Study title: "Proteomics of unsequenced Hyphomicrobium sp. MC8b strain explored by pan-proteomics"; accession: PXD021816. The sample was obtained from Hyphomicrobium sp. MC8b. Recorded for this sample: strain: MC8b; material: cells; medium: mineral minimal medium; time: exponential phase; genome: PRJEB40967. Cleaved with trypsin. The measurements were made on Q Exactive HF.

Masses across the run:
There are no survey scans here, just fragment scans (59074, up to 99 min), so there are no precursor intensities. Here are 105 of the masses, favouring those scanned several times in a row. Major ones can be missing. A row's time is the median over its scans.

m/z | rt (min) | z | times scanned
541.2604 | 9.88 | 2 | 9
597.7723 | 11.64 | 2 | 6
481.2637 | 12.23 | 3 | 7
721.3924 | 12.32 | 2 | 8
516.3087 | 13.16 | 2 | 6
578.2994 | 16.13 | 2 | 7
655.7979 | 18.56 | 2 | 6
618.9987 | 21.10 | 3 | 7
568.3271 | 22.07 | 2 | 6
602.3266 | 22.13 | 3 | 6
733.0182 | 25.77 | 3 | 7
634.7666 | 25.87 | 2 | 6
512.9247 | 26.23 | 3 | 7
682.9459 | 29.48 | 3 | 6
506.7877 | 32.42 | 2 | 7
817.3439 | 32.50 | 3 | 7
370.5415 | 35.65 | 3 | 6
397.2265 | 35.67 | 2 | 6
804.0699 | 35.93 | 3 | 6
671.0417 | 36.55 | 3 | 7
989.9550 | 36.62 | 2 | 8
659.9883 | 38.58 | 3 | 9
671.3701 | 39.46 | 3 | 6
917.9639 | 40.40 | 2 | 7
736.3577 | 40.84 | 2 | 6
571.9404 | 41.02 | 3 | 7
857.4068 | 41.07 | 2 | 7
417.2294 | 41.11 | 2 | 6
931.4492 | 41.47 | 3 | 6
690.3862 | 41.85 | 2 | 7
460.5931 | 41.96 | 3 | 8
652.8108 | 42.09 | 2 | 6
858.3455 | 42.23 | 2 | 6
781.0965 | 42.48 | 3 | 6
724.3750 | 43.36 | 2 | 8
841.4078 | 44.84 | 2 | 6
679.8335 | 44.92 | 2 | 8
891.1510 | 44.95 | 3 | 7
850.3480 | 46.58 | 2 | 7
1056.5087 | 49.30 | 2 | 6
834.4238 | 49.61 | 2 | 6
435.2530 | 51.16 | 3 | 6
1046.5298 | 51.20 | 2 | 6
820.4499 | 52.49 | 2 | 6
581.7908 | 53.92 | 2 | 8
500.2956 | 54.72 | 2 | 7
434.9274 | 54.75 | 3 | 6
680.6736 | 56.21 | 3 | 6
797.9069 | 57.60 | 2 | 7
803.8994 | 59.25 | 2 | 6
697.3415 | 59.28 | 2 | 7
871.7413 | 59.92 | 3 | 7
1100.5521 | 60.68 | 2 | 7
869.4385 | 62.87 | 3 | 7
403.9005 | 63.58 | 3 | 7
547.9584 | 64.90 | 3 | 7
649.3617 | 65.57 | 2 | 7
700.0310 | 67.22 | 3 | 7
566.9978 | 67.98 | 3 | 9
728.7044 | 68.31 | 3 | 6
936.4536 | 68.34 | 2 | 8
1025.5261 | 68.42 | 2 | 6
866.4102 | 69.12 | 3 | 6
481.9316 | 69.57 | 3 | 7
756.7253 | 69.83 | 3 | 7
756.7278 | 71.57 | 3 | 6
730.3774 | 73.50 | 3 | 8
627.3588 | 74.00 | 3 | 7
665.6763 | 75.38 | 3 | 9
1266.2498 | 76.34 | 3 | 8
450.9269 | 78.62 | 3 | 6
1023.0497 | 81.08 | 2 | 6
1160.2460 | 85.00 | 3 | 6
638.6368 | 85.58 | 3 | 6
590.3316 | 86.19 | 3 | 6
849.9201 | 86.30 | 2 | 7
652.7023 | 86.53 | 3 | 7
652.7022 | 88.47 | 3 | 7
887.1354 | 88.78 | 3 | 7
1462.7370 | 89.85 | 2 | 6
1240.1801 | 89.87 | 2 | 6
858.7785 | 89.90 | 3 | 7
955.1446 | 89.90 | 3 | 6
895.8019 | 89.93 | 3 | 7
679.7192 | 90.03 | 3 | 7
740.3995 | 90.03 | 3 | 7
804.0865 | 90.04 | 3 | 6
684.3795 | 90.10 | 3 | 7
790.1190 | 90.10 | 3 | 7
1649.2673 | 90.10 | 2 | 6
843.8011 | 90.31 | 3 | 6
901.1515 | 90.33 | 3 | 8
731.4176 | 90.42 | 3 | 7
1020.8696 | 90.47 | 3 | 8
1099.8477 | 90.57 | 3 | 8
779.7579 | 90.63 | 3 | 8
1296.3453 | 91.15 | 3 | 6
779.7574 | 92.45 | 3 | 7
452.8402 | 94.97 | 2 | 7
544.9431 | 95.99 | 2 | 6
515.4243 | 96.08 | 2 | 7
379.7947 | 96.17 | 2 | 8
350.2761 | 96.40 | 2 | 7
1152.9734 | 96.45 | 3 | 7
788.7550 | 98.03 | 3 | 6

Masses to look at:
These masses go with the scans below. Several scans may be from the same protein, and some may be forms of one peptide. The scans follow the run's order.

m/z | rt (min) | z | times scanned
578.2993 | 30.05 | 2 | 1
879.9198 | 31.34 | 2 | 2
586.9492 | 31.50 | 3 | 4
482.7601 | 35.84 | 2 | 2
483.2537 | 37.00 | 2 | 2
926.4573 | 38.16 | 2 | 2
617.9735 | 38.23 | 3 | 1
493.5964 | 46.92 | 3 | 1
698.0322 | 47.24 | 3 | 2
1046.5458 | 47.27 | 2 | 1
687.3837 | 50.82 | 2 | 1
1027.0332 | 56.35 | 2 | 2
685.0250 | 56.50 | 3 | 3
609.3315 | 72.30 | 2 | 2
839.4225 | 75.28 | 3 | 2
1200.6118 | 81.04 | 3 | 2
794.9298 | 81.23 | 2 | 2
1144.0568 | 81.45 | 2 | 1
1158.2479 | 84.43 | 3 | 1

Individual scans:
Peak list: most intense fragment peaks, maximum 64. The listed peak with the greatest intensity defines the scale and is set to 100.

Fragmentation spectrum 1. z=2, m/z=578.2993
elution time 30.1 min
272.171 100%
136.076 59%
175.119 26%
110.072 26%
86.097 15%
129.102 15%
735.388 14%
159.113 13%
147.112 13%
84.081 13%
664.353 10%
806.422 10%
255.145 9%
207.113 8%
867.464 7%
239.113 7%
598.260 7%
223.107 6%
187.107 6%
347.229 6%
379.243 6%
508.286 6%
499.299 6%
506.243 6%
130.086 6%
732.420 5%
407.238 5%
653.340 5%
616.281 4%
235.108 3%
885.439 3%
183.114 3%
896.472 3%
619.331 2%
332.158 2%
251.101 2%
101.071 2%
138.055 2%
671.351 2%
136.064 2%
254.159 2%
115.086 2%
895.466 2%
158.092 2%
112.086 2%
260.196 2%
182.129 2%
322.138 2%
Fragment matches: 147.112 = y1 +K; 260.196 = y2 +L; 347.229 = y3 +S; 664.353 = y6 +STE; 735.388 = y7 +A; 806.422 = y8 +A; 187.107 = b2 +VS; 129.102 = y1-H2O; 130.086 = y1-NH3; 332.158 = b3-H2O; 159.113 = a2; 322.138 = internal SYA; 84.081 = imm. K-NH3; 86.097 = imm. L/I; 136.076 = imm. Y
Suggested sequence: VSYAASTESLK
Confidence: 99%

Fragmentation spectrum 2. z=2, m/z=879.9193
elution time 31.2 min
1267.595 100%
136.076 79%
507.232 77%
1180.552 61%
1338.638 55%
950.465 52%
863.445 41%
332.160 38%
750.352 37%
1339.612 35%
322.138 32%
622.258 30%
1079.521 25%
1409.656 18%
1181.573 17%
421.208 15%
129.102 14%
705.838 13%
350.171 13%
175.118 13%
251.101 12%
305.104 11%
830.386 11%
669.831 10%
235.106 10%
Against scan 1, the neutral mass is about 603.24 Da heavier. Shifted by that mass: scan 1's y1 to 750.352 (y6 here), y2 to 863.445 (y7 here), y3 to 950.465 (y8 here), y6 to 1267.595 (y11 here), y7 to 1338.638 (y12 here).
Fragment matches: 175.118 = y1 +R; 507.232 = y4 +AC[Carbamidomethyl]T; 622.258 = y5 +D; 750.352 = y6 +K; 863.445 = y7 +L; 950.465 = y8 +S; 1079.521 = y9 +E; 1180.552 = y10 +T; 1267.595 = y11 +S; 1338.638 = y12 +A; 669.831 = y12++; 1409.656 = y13 +A; 830.386 = y15++ +SY; 350.171 = b3 +VSY; 421.208 = b4 +A; 332.160 = b3-H2O; 235.106 = internal YA; 251.101 = internal SY; 322.138 = internal SYA; 136.076 = imm. Y
Suggested sequence: VSYAASTESLKDAC[Carbamidomethyl]TR
Confidence: 99%

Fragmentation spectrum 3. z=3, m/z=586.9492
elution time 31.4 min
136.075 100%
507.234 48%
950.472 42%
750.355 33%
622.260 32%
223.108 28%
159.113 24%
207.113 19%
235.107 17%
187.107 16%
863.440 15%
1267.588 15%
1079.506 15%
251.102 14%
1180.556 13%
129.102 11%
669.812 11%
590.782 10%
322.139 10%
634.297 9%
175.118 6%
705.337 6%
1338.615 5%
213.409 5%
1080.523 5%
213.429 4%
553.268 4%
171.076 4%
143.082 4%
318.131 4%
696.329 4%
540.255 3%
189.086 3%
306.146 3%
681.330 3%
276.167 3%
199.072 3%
Same neutral mass as scan 2, in a different charge state and at about the same time. Recurring here: scan 2's y5, y6, y7, y8, y9, y10, y11 and y12.
Fragment matches: 175.118 = y1 +R; 276.167 = y2 +T; 507.234 = y4 +AC[Carbamidomethyl]; 622.260 = y5 +D; 750.355 = y6 +K; 863.440 = y7 +L; 950.472 = y8 +S; 1079.506 = y9 +E; 540.255 = y9++; 1180.556 = y10 +T; 590.782 = y10++; 1267.588 = y11 +S; 634.297 = y11++; 1338.615 = y12 +A; 669.812 = y12++; 705.337 = y13++ +A; 187.107 = b2 +VS; 696.329 = y13-H2O++; 159.113 = a2; 143.082 = internal AA; 171.076 = internal ST-H2O; 189.086 = internal ST; 207.113 = internal YA-CO; 223.108 = internal SY-CO; 235.107 = internal YA; 251.102 = internal SY; 306.146 = internal YAA; 318.131 = internal STE; 322.139 = internal SYA; 136.075 = imm. Y
Suggested sequence: VSYAASTESLKDAC[Carbamidomethyl]TR
Confidence: 99%

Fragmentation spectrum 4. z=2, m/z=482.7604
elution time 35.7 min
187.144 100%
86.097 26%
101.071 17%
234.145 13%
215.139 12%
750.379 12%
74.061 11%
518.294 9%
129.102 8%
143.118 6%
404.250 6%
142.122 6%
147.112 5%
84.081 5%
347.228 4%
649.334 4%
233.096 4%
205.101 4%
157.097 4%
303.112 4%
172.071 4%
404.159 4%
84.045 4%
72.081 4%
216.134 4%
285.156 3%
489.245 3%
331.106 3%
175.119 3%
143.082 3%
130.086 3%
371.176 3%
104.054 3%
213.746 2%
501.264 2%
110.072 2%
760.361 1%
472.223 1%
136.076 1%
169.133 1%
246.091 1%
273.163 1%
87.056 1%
Fragment matches: 147.112 = y1 +K; 234.145 = y2 +S; 347.228 = y3 +L; 404.250 = y4 +G; 518.294 = y5 +N; 649.334 = y6 +M; 750.379 = y7 +T; 215.139 = b2 +TL; 129.102 = y1-H2O; 130.086 = y1-NH3; 216.134 = y2-H2O; 501.264 = y5-NH3; 74.061 = a1; 187.144 = a2; 172.071 = internal NG; 205.101 = internal TM-CO; 233.096 = internal TM; 246.091 = internal MN; 285.156 = internal NGL; 303.112 = internal MNG; 404.159 = internal TMNG; 84.081 = imm. K-NH3; 86.097 = imm. L/I; 87.056 = imm. N; 104.054 = imm. M
Suggested sequence: TLTMNGLSK
Confidence: 99%

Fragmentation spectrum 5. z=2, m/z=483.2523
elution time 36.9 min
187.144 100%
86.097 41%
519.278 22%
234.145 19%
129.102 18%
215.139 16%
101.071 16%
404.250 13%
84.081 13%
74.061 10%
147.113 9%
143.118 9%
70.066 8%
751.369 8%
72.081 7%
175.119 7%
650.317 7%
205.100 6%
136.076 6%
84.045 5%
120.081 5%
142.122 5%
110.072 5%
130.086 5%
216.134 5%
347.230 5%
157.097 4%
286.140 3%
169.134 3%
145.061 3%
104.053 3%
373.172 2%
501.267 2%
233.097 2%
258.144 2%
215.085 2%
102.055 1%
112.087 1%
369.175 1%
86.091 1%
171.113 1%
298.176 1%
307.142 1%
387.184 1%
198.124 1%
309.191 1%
Relative to scan 4, this peptide measures about 0.98 Da heavier. The peaks in common include scan 4's b2, y1, y2, y3 and y4. Shifted by that mass: scan 4's y5 to 519.278, y6 to 650.317, y7 to 751.369.
Fragment matches: 147.113 = y1 +K; 234.145 = y2 +S; 347.230 = y3 +L; 404.250 = y4 +G; 519.278 = y5 +N[Deamidated]; 650.317 = y6 +M; 751.369 = y7 +T; 215.139 = b2 +TL; 129.102 = y1-H2O; 130.086 = y1-NH3; 216.134 = y2-H2O; 501.267 = y5-H2O; 298.176 = b3-H2O; 74.061 = a1; 187.144 = a2; 143.118 = internal GL-CO; 171.113 = internal GL; 205.100 = internal TM-CO; 215.085 = internal TM-H2O; 233.097 = internal TM; 258.144 = internal GLS; 286.140 = internal N[Deamidated]GL; 373.172 = internal N[Deamidated]GLS; 84.081 = imm. K-NH3; 86.097 = imm. L/I; 104.053 = imm. M
Suggested sequence: TLTMN[Deamidated]GLSK
Confidence: 99%

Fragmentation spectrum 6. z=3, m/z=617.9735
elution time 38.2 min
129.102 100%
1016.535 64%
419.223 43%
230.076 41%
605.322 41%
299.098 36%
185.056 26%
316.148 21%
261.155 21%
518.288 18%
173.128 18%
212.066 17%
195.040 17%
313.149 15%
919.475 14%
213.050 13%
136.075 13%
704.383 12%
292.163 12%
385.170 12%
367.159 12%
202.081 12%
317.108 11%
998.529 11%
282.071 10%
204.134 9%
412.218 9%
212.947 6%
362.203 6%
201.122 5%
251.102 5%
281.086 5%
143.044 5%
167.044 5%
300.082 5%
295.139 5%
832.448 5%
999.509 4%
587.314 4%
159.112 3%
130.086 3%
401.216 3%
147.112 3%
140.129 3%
Fragment matches: 147.112 = y1 +K; 204.134 = y2 +G; 261.155 = y3 +G; 362.203 = y4 +T; 419.223 = y5 +G; 518.288 = y6 +V; 605.322 = y7 +S; 832.448 = y9 +QV; 919.475 = y10 +S; 1016.535 = y11 +P; 230.076 = b2 +DN; 317.108 = b3 +S; 129.102 = y1-H2O; 130.086 = y1-NH3; 401.216 = y5-H2O; 587.314 = y7-H2O; 998.529 = y11-H2O; 999.509 = y11-NH3; 212.066 = b2-H2O; 213.050 = b2-NH3; 299.098 = b3-H2O; 300.082 = b3-NH3; 202.081 = a2; 173.128 = internal SL-CO; 201.122 = internal SL; 292.163 = internal YK; 295.139 = internal PSQ-H2O; 313.149 = internal PSQ; 316.148 = internal SLD; 412.218 = internal PSQV; 136.075 = imm. Y
Suggested sequence: DNSLDYKPSQVSVGTGGK
Confidence: 99%

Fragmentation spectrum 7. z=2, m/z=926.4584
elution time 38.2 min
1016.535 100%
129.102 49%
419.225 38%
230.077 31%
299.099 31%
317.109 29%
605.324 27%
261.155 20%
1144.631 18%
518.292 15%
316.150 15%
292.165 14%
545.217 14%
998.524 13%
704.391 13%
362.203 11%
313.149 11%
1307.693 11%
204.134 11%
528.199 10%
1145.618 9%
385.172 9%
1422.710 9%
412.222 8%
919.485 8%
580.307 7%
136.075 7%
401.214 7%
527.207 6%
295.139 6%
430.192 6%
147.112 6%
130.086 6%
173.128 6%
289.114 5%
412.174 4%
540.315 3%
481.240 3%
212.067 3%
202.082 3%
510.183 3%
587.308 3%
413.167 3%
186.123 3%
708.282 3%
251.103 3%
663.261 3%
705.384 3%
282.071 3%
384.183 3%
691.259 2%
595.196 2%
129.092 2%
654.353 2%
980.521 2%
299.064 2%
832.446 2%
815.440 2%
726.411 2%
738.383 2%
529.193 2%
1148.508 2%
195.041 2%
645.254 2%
The same neutral mass as scan 6, at another charge and at about the same time. The peaks in common include that scan's y3, y4, y5, y6, y7, y9, y10 and y11.
Fragment matches: 147.112 = y1 +K; 204.134 = y2 +G; 261.155 = y3 +G; 362.203 = y4 +T; 419.225 = y5 +G; 518.292 = y6 +V; 605.324 = y7 +S; 704.391 = y8 +V; 832.446 = y9 +Q; 919.485 = y10 +S; 1016.535 = y11 +P; 1144.631 = y12 +K; 1307.693 = y13 +Y; 654.353 = y13++; 1422.710 = y14 +D; 230.077 = b2 +DN; 317.109 = b3 +S; 430.192 = b4 +L; 545.217 = b5 +D; 708.282 = b6 +Y; 129.102 = y1-H2O; 130.086 = y1-NH3; 186.123 = y2-H2O; 401.214 = y5-H2O; 587.308 = y7-H2O; 998.524 = y11-H2O; 212.067 = b2-H2O; 299.099 = b3-H2O; 413.167 = b4-NH3; 527.207 = b5-H2O; 691.259 = b6-NH3; 202.082 = a2; 289.114 = a3; 292.165 = internal YK; 295.139 = internal PSQ-H2O; 313.149 = internal PSQ; 316.150 = internal SLD; 136.075 = imm. Y
Suggested sequence: DNSLDYKPSQVSVGTGGK
Confidence: 99%

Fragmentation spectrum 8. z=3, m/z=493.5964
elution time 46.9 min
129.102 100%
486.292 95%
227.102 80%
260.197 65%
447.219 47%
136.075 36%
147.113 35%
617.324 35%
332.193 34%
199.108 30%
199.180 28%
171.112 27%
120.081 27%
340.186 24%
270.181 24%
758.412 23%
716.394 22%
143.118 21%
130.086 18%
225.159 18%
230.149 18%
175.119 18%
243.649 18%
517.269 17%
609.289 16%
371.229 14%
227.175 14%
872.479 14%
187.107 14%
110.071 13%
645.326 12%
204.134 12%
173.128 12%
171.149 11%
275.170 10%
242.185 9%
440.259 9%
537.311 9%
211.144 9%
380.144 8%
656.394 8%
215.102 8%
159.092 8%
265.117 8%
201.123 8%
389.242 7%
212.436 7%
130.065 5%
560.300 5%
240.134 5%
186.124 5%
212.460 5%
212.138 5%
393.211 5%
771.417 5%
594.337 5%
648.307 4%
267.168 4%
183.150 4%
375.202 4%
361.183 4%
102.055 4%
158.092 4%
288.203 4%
Fragment matches: 147.113 = y1 +K; 260.197 = y2 +L; 389.242 = y3 +E; 486.292 = y4 +P; 243.649 = y4++; 656.394 = y6 +GI; 771.417 = y7 +D; 230.149 = b2 +TK; 393.211 = b3 +Y; 609.289 = b5 +TD; 129.102 = y1-H2O; 130.086 = y1-NH3; 242.185 = y2-H2O; 371.229 = y3-H2O; 212.138 = b2-H2O; 375.202 = b3-H2O; 340.186 = internal IPE; 380.144 = internal YTD; 102.055 = imm. E; 136.075 = imm. Y
Suggested sequence: TKYTDVDGIPELK
Confidence: 99%

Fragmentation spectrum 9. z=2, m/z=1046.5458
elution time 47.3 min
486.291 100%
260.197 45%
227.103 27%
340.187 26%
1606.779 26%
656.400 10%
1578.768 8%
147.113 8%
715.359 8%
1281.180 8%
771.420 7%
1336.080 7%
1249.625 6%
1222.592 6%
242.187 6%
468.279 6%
Against scan 8, this peptide measures about 613.31 Da heavier. The peaks in common include that scan's y1, y2, y4, y6 and y7. Shifted by that mass: that scan's b5 to 1222.592 (b11 here).
Fragment matches: 147.113 = y1 +K; 260.197 = y2 +L; 486.291 = y4 +PE; 656.400 = y6 +GI; 771.420 = y7 +D; 1249.625 = y11; 715.359 = b7; 1222.592 = b11; 1606.779 = b15; 242.187 = y2-H2O; 468.279 = y4-H2O; 227.103 = internal PE; 340.187 = internal IPE
Suggested sequence: ALDEGKTKYTDVDGIPELK
Confidence: 90%

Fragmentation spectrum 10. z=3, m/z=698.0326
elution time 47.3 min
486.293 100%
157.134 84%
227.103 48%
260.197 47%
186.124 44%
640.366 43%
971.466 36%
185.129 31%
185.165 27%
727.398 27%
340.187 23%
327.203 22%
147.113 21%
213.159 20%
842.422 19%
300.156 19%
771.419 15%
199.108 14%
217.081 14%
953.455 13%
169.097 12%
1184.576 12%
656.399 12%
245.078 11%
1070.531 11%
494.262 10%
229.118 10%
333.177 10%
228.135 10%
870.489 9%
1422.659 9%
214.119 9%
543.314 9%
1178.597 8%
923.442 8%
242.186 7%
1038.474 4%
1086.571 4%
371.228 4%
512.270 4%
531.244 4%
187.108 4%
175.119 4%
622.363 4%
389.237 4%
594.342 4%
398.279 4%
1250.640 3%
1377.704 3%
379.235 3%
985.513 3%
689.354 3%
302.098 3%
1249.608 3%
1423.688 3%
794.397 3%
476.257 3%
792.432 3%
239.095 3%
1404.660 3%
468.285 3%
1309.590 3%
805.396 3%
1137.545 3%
The same neutral mass as scan 9, at another charge and at about the same time. Shared peaks include that scan's y1, y2, y4, y6, y7 and y11.
Fragment matches: 147.113 = y1 +K; 260.197 = y2 +L; 389.237 = y3 +E; 486.293 = y4 +P; 656.399 = y6 +GI; 771.419 = y7 +D; 870.489 = y8 +V; 985.513 = y9 +D; 1086.571 = y10 +T; 1249.608 = y11 +Y; 1377.704 = y12 +K; 689.354 = y12++; 185.129 = b2 +AL; 300.156 = b3 +D; 242.186 = y2-H2O; 371.228 = y3-H2O; 468.285 = y4-H2O; 157.134 = a2; 302.098 = internal DEG; 340.187 = internal IPE; 494.262 = internal TKYT
Suggested sequence: ALDEGKTKYTDVDGIPELK
Confidence: 99%
Probably mixed in: VLNVEDSPPVAEK (2+, m/z 698.87): 213.159 = b2; 327.203 = b3; 543.314 = y5; 640.366 = y6; 727.398 = y7; 842.422 = y8; 971.466 = y9; 1070.531 = y10; 1184.576 = y11

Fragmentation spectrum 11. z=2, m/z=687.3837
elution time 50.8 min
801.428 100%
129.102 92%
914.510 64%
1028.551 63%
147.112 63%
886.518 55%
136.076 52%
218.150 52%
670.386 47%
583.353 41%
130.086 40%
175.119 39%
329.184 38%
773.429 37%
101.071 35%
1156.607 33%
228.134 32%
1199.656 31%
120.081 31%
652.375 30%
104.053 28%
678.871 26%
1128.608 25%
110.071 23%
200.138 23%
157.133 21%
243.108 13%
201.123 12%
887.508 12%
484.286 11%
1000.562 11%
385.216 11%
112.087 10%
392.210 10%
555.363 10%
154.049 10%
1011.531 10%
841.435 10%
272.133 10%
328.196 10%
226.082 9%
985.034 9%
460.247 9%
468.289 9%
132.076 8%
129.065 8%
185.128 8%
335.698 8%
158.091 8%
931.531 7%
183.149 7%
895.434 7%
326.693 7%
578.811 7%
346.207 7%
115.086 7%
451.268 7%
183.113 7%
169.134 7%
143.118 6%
Fragment matches: 147.112 = y1 +K; 218.150 = y2 +A; 346.207 = y3 +Q; 460.247 = y4 +N; 272.133 = b2 +RD; 385.216 = b3 +L; 484.286 = b4 +V; 583.353 = b5 +V; 670.386 = b6 +S; 335.698 = b6++; 801.428 = b7 +M; 914.510 = b8 +L; 1028.551 = b9 +N; 1156.607 = b10 +Q; 578.811 = b10++; 129.102 = y1-H2O; 130.086 = y1-NH3; 200.138 = y2-H2O; 201.123 = y2-NH3; 328.196 = y3-H2O; 329.184 = y3-NH3; 1199.656 = y11-H2O; 652.375 = b6-H2O; 326.693 = b6-H2O++; 392.210 = b7-H2O++; 1011.531 = b9-NH3; 555.363 = a5; 773.429 = a7; 886.518 = a8; 1000.562 = a9; 1128.608 = a10; 678.871 = p-NH3++; 228.134 = internal LN; 243.108 = internal NQ; 101.071 = imm. Q; 104.053 = imm. M; 112.087 = imm. R-NH3
Suggested sequence: RDLVVSMLNQAK
Confidence: 99%

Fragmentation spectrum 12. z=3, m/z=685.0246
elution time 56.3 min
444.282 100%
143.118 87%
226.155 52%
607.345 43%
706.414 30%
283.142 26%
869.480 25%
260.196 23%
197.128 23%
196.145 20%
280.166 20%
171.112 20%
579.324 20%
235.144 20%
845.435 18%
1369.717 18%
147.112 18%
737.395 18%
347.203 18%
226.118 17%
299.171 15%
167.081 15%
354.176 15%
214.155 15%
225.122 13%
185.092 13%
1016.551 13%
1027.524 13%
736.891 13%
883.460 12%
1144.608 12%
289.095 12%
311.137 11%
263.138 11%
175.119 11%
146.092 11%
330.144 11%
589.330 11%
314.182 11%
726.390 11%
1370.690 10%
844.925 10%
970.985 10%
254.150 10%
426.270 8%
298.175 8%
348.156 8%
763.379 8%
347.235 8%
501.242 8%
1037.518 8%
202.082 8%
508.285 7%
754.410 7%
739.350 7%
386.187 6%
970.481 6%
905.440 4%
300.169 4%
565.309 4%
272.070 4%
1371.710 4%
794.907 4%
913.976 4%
Fragment matches: 147.112 = y1 +K; 260.196 = y2 +I; 444.282 = y4 +PS; 607.345 = y5 +Y; 706.414 = y6 +V; 869.480 = y7 +Y; 1016.551 = y8 +F; 1144.608 = y10 +GA; 1369.717 = y12 +PQ; 171.112 = b2 +GL; 299.171 = b3 +Q; 1037.518 = b10; 426.270 = y4-H2O; 589.330 = y5-H2O; 844.925 = b15-H2O++; 143.118 = a2; 167.081 = internal PS-H2O; 185.092 = internal PS; 226.118 = internal PQ; 226.155 = internal PK; 235.144 = internal YV-CO; 263.138 = internal YV; 280.166 = internal PSI-H2O; 283.142 = internal PQG; 289.095 = internal QC[Carbamidomethyl]; 298.175 = internal PSI; 311.137 = internal FY; 330.144 = internal YPS-H2O; 348.156 = internal YPS; 354.176 = internal PQGA; 386.187 = internal C[Carbamidomethyl]PK; 501.242 = internal PQGAF; 508.285 = internal PKPQG; 579.324 = internal PKPQGA; 845.435 = b15-H2O++ iso1
Suggested sequence: GLQC[Carbamidomethyl]PKPQGAFYVYPSIK
Confidence: 99%

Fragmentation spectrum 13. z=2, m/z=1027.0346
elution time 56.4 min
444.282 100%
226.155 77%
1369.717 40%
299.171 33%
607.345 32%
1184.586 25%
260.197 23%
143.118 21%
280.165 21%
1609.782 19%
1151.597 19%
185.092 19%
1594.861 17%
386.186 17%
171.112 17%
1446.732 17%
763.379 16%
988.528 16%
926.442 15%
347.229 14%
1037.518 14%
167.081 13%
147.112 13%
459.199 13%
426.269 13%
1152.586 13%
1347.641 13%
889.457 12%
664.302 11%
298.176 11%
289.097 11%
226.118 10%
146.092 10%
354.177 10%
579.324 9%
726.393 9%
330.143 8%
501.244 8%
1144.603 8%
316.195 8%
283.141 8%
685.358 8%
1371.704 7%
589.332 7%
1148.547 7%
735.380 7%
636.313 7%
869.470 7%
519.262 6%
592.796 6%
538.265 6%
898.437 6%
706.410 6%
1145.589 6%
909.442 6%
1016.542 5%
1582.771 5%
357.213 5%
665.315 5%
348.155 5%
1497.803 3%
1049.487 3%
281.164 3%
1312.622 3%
Same neutral mass as scan 12, at another charge and at about the same time. The peaks in common include that scan's y2, y4, y5, y6, y7, y8, y10 and y12.
Fragment matches: 147.112 = y1 +K; 260.197 = y2 +I; 347.229 = y3 +S; 444.282 = y4 +P; 607.345 = y5 +Y; 706.410 = y6 +V; 869.470 = y7 +Y; 1016.542 = y8 +F; 1144.603 = y10 +GA; 1369.717 = y12 +PQ; 685.358 = y12++; 1497.803 = y13 +K; 1594.861 = y14 +P; 171.112 = b2 +GL; 299.171 = b3 +Q; 459.199 = b4 +C[Carbamidomethyl]; 1037.518 = b10; 519.262 = b10++; 1184.586 = b11 +F; 592.796 = b11++; 1347.641 = b12 +Y; 1446.732 = b13 +V; 1609.782 = b14 +Y; 426.269 = y4-H2O; 589.332 = y5-H2O; 281.164 = b3-H2O; 143.118 = a2; 167.081 = internal PS-H2O; 185.092 = internal PS; 226.118 = internal PQ; 226.155 = internal PK; 280.165 = internal PSI-H2O; 283.141 = internal PQG; 289.097 = internal QC[Carbamidomethyl]; 298.176 = internal PSI; 330.143 = internal YPS-H2O; 348.155 = internal YPS; 354.177 = internal PQGA; 386.186 = internal C[Carbamidomethyl]PK; 501.244 = internal PQGAF; 579.324 = internal PKPQGA
Suggested sequence: GLQC[Carbamidomethyl]PKPQGAFYVYPSIK
Confidence: 99%

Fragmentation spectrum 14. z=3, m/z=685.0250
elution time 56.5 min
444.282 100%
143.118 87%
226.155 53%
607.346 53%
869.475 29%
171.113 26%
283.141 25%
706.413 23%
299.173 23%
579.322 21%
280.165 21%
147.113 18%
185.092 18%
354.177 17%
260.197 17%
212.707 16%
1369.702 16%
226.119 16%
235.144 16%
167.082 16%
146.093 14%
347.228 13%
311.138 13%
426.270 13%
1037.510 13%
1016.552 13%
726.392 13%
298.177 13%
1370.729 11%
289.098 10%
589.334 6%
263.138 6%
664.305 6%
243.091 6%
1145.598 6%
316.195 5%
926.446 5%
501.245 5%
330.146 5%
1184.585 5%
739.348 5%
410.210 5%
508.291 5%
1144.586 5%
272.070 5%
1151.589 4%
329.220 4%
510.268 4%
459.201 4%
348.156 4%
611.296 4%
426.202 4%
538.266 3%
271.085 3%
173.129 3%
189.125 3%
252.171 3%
The same precursor as scan 12 and at about the same time. Recurring here: scan 12's y1, y2, y4, y5, y6, y7, y8 and y12.
Fragment matches: 147.113 = y1 +K; 260.197 = y2 +I; 347.228 = y3 +S; 444.282 = y4 +P; 607.346 = y5 +Y; 706.413 = y6 +V; 869.475 = y7 +Y; 1016.552 = y8 +F; 1369.702 = y12; 171.113 = b2 +GL; 299.173 = b3 +Q; 459.201 = b4 +C[Carbamidomethyl]; 1037.510 = b10; 1184.585 = b11 +F; 329.220 = y3-H2O; 426.270 = y4-H2O; 589.334 = y5-H2O; 143.118 = a2; 167.082 = internal PS-H2O; 185.092 = internal PS; 226.119 = internal PQ; 226.155 = internal PK; 235.144 = internal YV-CO; 263.138 = internal YV; 280.165 = internal PSI-H2O; 283.141 = internal PQG; 289.098 = internal QC[Carbamidomethyl]; 298.177 = internal PSI; 311.138 = internal FY; 330.146 = internal YPS-H2O; 348.156 = internal YPS; 354.177 = internal PQGA; 410.210 = internal FYV; 426.202 = internal YVY; 501.245 = internal PQGAF; 508.291 = internal PKPQG; 579.322 = internal PKPQGA; 664.305 = internal PQGAFY
Suggested sequence: GLQC[Carbamidomethyl]PKPQGAFYVYPSIK
Confidence: 99%

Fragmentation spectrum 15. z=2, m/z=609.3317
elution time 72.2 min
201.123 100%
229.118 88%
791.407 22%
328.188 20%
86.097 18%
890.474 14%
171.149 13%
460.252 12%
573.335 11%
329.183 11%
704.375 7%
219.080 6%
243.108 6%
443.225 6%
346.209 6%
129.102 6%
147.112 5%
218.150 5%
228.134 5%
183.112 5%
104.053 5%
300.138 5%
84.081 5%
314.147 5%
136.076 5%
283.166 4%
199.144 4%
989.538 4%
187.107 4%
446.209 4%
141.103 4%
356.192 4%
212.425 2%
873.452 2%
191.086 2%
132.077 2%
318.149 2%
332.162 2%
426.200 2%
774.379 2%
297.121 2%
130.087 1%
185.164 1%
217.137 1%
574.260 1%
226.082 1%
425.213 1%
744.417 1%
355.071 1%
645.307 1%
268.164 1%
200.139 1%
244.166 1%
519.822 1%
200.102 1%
Relative to scan 11, this peptide measures about 156.10 Da lighter. Recurring here: scan 11's y1, y2, y3 and y4. Shifted by that mass: scan 11's b3 to 229.118 (b2 here), b4 to 328.188 (b3 here).
Fragment matches: 147.112 = y1 +K; 218.150 = y2 +A; 346.209 = y3 +Q; 460.252 = y4 +N; 573.335 = y5 +L; 704.375 = y6 +M; 791.407 = y7 +S; 890.474 = y8 +V; 989.538 = y9 +V; 229.118 = b2 +DL; 328.188 = b3 +V; 129.102 = y1-H2O; 130.087 = y1-NH3; 200.139 = y2-H2O; 329.183 = y3-NH3; 443.225 = y4-NH3; 774.379 = y7-NH3; 873.452 = y8-NH3; 201.123 = a2; 171.149 = internal VV-CO; 187.107 = internal VS; 191.086 = internal SM-CO; 199.144 = internal VV; 200.102 = internal QA; 219.080 = internal SM; 228.134 = internal LN; 243.108 = internal NQ; 300.138 = internal VSM-H2O; 314.147 = internal NQA; 318.149 = internal VSM; 332.162 = internal SML; 356.192 = internal LNQ; 446.209 = internal SMLN; 84.081 = imm. K-NH3; 86.097 = imm. L/I; 104.053 = imm. M
Suggested sequence: DLVVSMLNQAK
Confidence: 99%

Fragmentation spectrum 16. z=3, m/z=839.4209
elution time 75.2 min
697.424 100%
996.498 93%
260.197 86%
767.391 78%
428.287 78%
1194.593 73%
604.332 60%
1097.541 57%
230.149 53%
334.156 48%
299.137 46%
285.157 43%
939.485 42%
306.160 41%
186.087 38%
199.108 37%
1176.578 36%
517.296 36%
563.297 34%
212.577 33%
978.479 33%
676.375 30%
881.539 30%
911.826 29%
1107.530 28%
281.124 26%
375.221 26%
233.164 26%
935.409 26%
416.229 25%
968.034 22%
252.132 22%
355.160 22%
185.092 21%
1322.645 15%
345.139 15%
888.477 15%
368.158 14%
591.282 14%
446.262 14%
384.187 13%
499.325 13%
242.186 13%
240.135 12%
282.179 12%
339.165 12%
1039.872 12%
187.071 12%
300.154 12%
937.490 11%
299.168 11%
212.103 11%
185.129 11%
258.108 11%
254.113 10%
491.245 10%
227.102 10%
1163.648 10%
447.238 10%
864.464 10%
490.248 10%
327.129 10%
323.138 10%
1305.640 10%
Fragment matches: 260.197 = y2 +LK; 375.221 = y3 +D; 446.262 = y4 +A; 517.296 = y5 +A; 604.332 = y6 +S; 767.391 = y7 +Y; 939.485 = y9 +TA; 996.498 = y10 +G; 1097.541 = y11 +T; 1194.593 = y12 +P; 230.149 = b2 +TK; 416.229 = b3 +W; 563.297 = b4 +F; 676.375 = b5 +I; 937.490 = b7 +FN; 1322.645 = b11; 242.186 = y2-H2O; 978.479 = y10-H2O; 490.248 = y10-NH3++; 1176.578 = y12-H2O; 1305.640 = b11-NH3; 185.092 = internal SP; 187.071 = internal AD; 199.108 = internal PT; 212.103 = internal NP; 258.108 = internal AAD; 281.124 = internal NSP-H2O; 299.137 = internal NSP; 300.154 = internal ADL; 306.160 = internal WF-CO; 334.156 = internal WF; 345.139 = internal SAAD; 447.238 = internal WFI
Suggested sequence: TKWFIFNSPSNPTGTAYSAADLK
Confidence: 99%

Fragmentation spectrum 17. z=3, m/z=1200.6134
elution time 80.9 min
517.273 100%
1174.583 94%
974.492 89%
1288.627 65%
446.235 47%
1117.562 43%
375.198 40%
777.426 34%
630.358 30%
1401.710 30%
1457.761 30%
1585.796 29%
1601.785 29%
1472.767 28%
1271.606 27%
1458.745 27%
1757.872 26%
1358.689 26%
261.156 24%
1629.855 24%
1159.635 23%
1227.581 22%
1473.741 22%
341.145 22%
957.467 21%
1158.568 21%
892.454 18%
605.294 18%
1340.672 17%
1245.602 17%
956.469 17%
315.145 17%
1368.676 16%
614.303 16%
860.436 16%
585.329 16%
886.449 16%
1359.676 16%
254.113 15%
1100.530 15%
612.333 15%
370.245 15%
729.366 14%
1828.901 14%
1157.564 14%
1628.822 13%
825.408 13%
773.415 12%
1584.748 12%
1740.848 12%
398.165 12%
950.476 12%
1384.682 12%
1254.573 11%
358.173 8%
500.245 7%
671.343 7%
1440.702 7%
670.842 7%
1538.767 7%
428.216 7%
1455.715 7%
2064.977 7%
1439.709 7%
Fragment matches: 261.156 = y2 +NK; 375.198 = y3 +N; 446.235 = y4 +A; 517.273 = y5 +A; 630.358 = y6 +I; 777.426 = y7 +F; 892.454 = y8 +D; 1117.562 = y10 +PQ; 1174.583 = y11 +G; 1288.627 = y12 +N; 1401.710 = y13 +L; 1472.767 = y14 +A; 1601.785 = y15 +E; 1757.872 = y17 +GV; 1828.901 = y18 +A; 370.245 = b3 +KLQ; 585.329 = b5 +SQ; 773.415 = b7 +ST; 860.436 = b8 +S; 974.492 = b9 +N; 1158.568 = b11 +PS; 1245.602 = b12 +S; 1358.689 = b13 +I; 1457.761 = b14 +V; 1585.796 = b15 +Q; 886.449 = b16++ +W; 950.476 = b18++ +AG; 358.173 = y3-NH3; 500.245 = y5-NH3; 1100.530 = y10-NH3; 1157.564 = y11-NH3; 1271.606 = y12-NH3; 1384.682 = y13-NH3; 1455.715 = y14-NH3; 1584.748 = y15-NH3; 1740.848 = y17-NH3; 956.469 = b9-H2O; 957.467 = b9-NH3; 1227.581 = b12-H2O; 614.303 = b12-H2O++; 1340.672 = b13-H2O; 670.842 = b13-H2O++; 671.343 = b13-NH3++; 315.145 = internal QW; 341.145 = internal PQD; 398.165 = internal GPQD; 428.216 = internal EALN; 612.333 = internal PSSIVQ
Suggested sequence: KLQSQSTSNPSSIVQWAGVEALNGPQDFIAANNK
Confidence: 99%

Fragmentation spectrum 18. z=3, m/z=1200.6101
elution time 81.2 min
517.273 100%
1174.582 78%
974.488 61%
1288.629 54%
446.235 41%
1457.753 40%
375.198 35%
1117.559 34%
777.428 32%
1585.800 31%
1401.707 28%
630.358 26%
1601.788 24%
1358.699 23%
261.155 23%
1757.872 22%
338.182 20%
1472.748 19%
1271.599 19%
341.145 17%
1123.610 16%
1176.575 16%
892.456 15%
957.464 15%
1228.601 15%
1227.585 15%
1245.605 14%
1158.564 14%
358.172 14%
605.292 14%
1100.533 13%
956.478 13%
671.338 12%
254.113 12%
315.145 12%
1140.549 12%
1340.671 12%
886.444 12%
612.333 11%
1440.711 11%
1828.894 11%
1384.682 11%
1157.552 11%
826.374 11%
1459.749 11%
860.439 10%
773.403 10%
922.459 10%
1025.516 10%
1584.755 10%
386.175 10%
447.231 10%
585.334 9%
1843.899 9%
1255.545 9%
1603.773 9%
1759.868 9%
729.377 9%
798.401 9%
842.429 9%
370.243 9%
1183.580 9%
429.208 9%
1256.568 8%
The same precursor as scan 17 and at about the same time. Recurring here: scan 17's y10, y11, y12, y13, y14, y15, y17 and y18.
Fragment matches: 261.155 = y2 +NK; 375.198 = y3 +N; 446.235 = y4 +A; 517.273 = y5 +A; 630.358 = y6 +I; 777.428 = y7 +F; 892.456 = y8 +D; 1117.559 = y10 +PQ; 1174.582 = y11 +G; 1288.629 = y12 +N; 1401.707 = y13 +L; 1472.748 = y14 +A; 1601.788 = y15 +E; 1757.872 = y17 +GV; 1828.894 = y18 +A; 370.243 = b3 +KLQ; 585.334 = b5 +SQ; 773.403 = b7 +ST; 860.439 = b8 +S; 974.488 = b9 +N; 1158.564 = b11 +PS; 1245.605 = b12 +S; 1358.699 = b13 +I; 1457.753 = b14 +V; 729.377 = b14++; 1585.800 = b15 +Q; 886.444 = b16++ +W; 358.172 = y3-NH3; 429.208 = y4-NH3; 1100.533 = y10-NH3; 1157.552 = y11-NH3; 1271.599 = y12-NH3; 1384.682 = y13-NH3; 1584.755 = y15-NH3; 842.429 = b8-H2O; 956.478 = b9-H2O; 957.464 = b9-NH3; 1140.549 = b11-H2O; 1227.585 = b12-H2O; 1340.671 = b13-H2O; 671.338 = b13-NH3++; 1440.711 = b14-NH3; 315.145 = internal QW; 341.145 = internal PQD; 612.333 = internal PSSIVQ
Suggested sequence: KLQSQSTSNPSSIVQWAGVEALNGPQDFIAANNK
Confidence: 99%

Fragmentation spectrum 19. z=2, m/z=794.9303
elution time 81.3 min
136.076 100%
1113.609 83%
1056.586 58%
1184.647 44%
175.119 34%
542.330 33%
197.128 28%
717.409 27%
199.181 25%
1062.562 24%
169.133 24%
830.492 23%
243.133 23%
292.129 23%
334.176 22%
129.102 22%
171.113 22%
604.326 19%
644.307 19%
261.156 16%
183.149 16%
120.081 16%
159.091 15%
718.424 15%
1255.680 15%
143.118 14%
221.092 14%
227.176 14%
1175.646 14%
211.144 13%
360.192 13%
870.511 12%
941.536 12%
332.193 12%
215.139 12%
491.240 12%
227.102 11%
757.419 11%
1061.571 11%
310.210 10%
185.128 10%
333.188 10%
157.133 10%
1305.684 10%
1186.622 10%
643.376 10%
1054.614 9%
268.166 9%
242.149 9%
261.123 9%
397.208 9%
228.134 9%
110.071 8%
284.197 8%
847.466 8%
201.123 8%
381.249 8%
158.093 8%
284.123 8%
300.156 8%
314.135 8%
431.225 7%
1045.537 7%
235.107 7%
Fragment matches: 175.119 = y1 +R; 491.240 = y4 +NAM; 604.326 = y5 +I; 717.409 = y6 +L; 1056.586 = y9 +PE[Methyl]V; 1113.609 = y10 +G; 1184.647 = y11 +A; 1255.680 = y12 +A; 171.113 = b2 +LG; 334.176 = b3 +Y; 158.093 = y1-NH3; 143.118 = a2; 199.181 = internal LI-CO; 215.139 = internal E[Methyl]V-CO; 221.092 = internal GY; 227.176 = internal LI; 228.134 = internal IN; 235.107 = internal YA; 243.133 = internal E[Methyl]V; 292.129 = internal GYA; 397.208 = internal GPE[Methyl]V; 136.076 = imm. Y
Suggested sequence: LGYAAGPE[Methyl]VLINAMR
Confidence: 45%

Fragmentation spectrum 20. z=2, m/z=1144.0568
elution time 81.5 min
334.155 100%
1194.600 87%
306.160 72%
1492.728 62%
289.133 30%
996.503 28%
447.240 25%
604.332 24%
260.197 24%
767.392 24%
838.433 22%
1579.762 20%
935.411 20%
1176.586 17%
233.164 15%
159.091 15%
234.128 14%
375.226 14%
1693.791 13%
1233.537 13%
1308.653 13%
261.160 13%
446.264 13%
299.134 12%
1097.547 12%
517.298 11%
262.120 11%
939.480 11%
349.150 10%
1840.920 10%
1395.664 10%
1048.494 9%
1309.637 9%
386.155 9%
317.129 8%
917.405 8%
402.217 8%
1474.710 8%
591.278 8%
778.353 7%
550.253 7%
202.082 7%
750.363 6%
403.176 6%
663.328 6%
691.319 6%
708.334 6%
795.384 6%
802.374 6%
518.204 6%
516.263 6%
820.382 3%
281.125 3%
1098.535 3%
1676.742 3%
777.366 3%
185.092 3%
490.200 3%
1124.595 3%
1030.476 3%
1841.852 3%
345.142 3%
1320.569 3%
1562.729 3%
Against scan 16, the neutral mass is about 229.14 Da lighter. The peaks in common include that scan's y4, y5, y6, y7, y9, y10, y11 and y12. Shifted by that mass: that scan's b4 to 334.155 (b2 here), b5 to 447.240 (b3 here).
Fragment matches: 260.197 = y2 +LK; 375.226 = y3 +D; 446.264 = y4 +A; 517.298 = y5 +A; 604.332 = y6 +S; 767.392 = y7 +Y; 838.433 = y8 +A; 939.480 = y9 +T; 996.503 = y10 +G; 1097.547 = y11 +T; 1194.600 = y12 +P; 1308.653 = y13 +N; 1395.664 = y14 +S; 1492.728 = y15 +P; 1579.762 = y16 +S; 1693.791 = y17 +N; 334.155 = b2 +WF; 447.240 = b3 +I; 795.384 = b6 +FNS; 1841.852 = b17; 750.363 = y7-NH3; 1176.586 = y12-H2O; 1474.710 = y15-H2O; 1562.729 = y16-NH3; 691.319 = b5-NH3; 777.366 = b6-H2O; 778.353 = b6-NH3; 306.160 = a2; 185.092 = internal SP; 202.082 = internal NS; 233.164 = internal FI-CO; 261.160 = internal FI; 262.120 = internal FN; 281.125 = internal NSP-H2O; 299.134 = internal NSP; 345.142 = internal SAAD; 349.150 = internal FNS; 591.278 = internal PTGTAY; 159.091 = imm. W
Suggested sequence: WFIFNSPSNPTGTAYSAADLK
Confidence: 99%

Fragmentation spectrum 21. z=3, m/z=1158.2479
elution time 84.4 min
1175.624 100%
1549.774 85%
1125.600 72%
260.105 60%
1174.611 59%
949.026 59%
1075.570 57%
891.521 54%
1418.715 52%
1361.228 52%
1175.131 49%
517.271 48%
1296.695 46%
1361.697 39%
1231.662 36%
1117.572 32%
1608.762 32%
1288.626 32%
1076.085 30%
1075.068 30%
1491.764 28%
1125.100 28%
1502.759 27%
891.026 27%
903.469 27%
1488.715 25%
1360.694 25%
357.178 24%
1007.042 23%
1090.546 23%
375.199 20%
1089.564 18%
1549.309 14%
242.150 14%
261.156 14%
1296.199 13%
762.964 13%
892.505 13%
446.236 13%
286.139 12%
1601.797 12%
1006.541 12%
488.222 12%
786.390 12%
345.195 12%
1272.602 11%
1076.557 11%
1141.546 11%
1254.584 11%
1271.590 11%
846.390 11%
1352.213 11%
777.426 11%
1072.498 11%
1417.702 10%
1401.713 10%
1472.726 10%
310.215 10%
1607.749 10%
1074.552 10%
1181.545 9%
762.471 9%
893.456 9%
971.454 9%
Fragment matches: 261.156 = y2 +NK; 375.199 = y3 +N; 446.236 = y4 +A; 517.271 = y5 +A; 777.426 = y7 +FI; 1117.572 = y10 +PQD; 1288.626 = y12 +NG; 1401.713 = y13 +L; 1601.797 = y15 +EA; 242.150 = b2 +LQ; 846.390 = b8; 1271.590 = y12-NH3; 1361.697 = y26-H2O++; 1272.602 = y12-NH3 iso1
Suggested sequence: LQSQSTSNPSSIVQWAGVEALNGPQDFIAANNK with an M+1 precursor
Confidence: 90%

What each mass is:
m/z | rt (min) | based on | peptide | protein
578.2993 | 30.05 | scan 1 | VSYAASTESLK | aspartate transaminase (A0A1I7MZB9)
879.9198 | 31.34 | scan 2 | VSYAASTESLKDAC[Carbamidomethyl]TR | aspartate transaminase (A0A1I7MZB9)
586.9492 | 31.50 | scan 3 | VSYAASTESLKDAC[Carbamidomethyl]TR | aspartate transaminase (A0A1I7MZB9)
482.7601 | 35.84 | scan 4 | TLTMNGLSK | aspartate transaminase (A0A1I7MZB9)
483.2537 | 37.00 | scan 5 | TLTMN[Deamidated]GLSK | aspartate transaminase (A0A1I7MZB9)
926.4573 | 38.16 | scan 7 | DNSLDYKPSQVSVGTGGK | a variant or close relative of aspartate transaminase (A0A1I7MZB9)
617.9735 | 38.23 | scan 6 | DNSLDYKPSQVSVGTGGK | a variant or close relative of aspartate transaminase (A0A1I7MZB9)
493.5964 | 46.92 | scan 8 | TKYTDVDGIPELK | aspartate transaminase (A0A1I7MZB9)
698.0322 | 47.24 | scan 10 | ALDEGKTKYTDVDGIPELK | aspartate transaminase (A0A1I7MZB9)
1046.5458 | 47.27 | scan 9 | ALDEGKTKYTDVDGIPELK | aspartate transaminase (A0A1I7MZB9)
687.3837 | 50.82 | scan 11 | RDLVVSMLNQAK | aspartate transaminase (A0A1I7MZB9)
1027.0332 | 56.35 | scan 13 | GLQC[Carbamidomethyl]PKPQGAFYVYPSIK | aspartate transaminase (A0A1I7MZB9)
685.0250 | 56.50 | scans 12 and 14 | GLQC[Carbamidomethyl]PKPQGAFYVYPSIK | aspartate transaminase (A0A1I7MZB9)
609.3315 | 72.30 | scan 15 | DLVVSMLNQAK | aspartate transaminase (A0A1I7MZB9)
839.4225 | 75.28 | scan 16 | TKWFIFNSPSNPTGTAYSAADLK | aspartate transaminase (A0A1I7MZB9)
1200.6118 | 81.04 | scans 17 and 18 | KLQSQSTSNPSSIVQWAGVEALNGPQDFIAANNK | aspartate transaminase (A0A1I7MZB9)
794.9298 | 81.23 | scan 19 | LGYAAGPE[Methyl]VLINAMR (only a guess) | aspartate transaminase (A0A1I7MZB9), if the peptide is right
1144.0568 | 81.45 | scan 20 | WFIFNSPSNPTGTAYSAADLK | aspartate transaminase (A0A1I7MZB9)
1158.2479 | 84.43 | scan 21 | LQSQSTSNPSSIVQWAGVEALNGPQDFIAANNK with an M+1 precursor | aspartate transaminase (A0A1I7MZB9)

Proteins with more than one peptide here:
- Scans 1, 2, 3, 4, 5, 6, 7, 8, 9, 10, 11, 12, 13, 14, 15, 16, 17, 18, 20 and 21: 13 peptides of aspartate transaminase (SAMN04488557_0821, A0A1I7MZB9, Hyphomicrobium facile) or of its close relatives. Scan 19 may belong here too.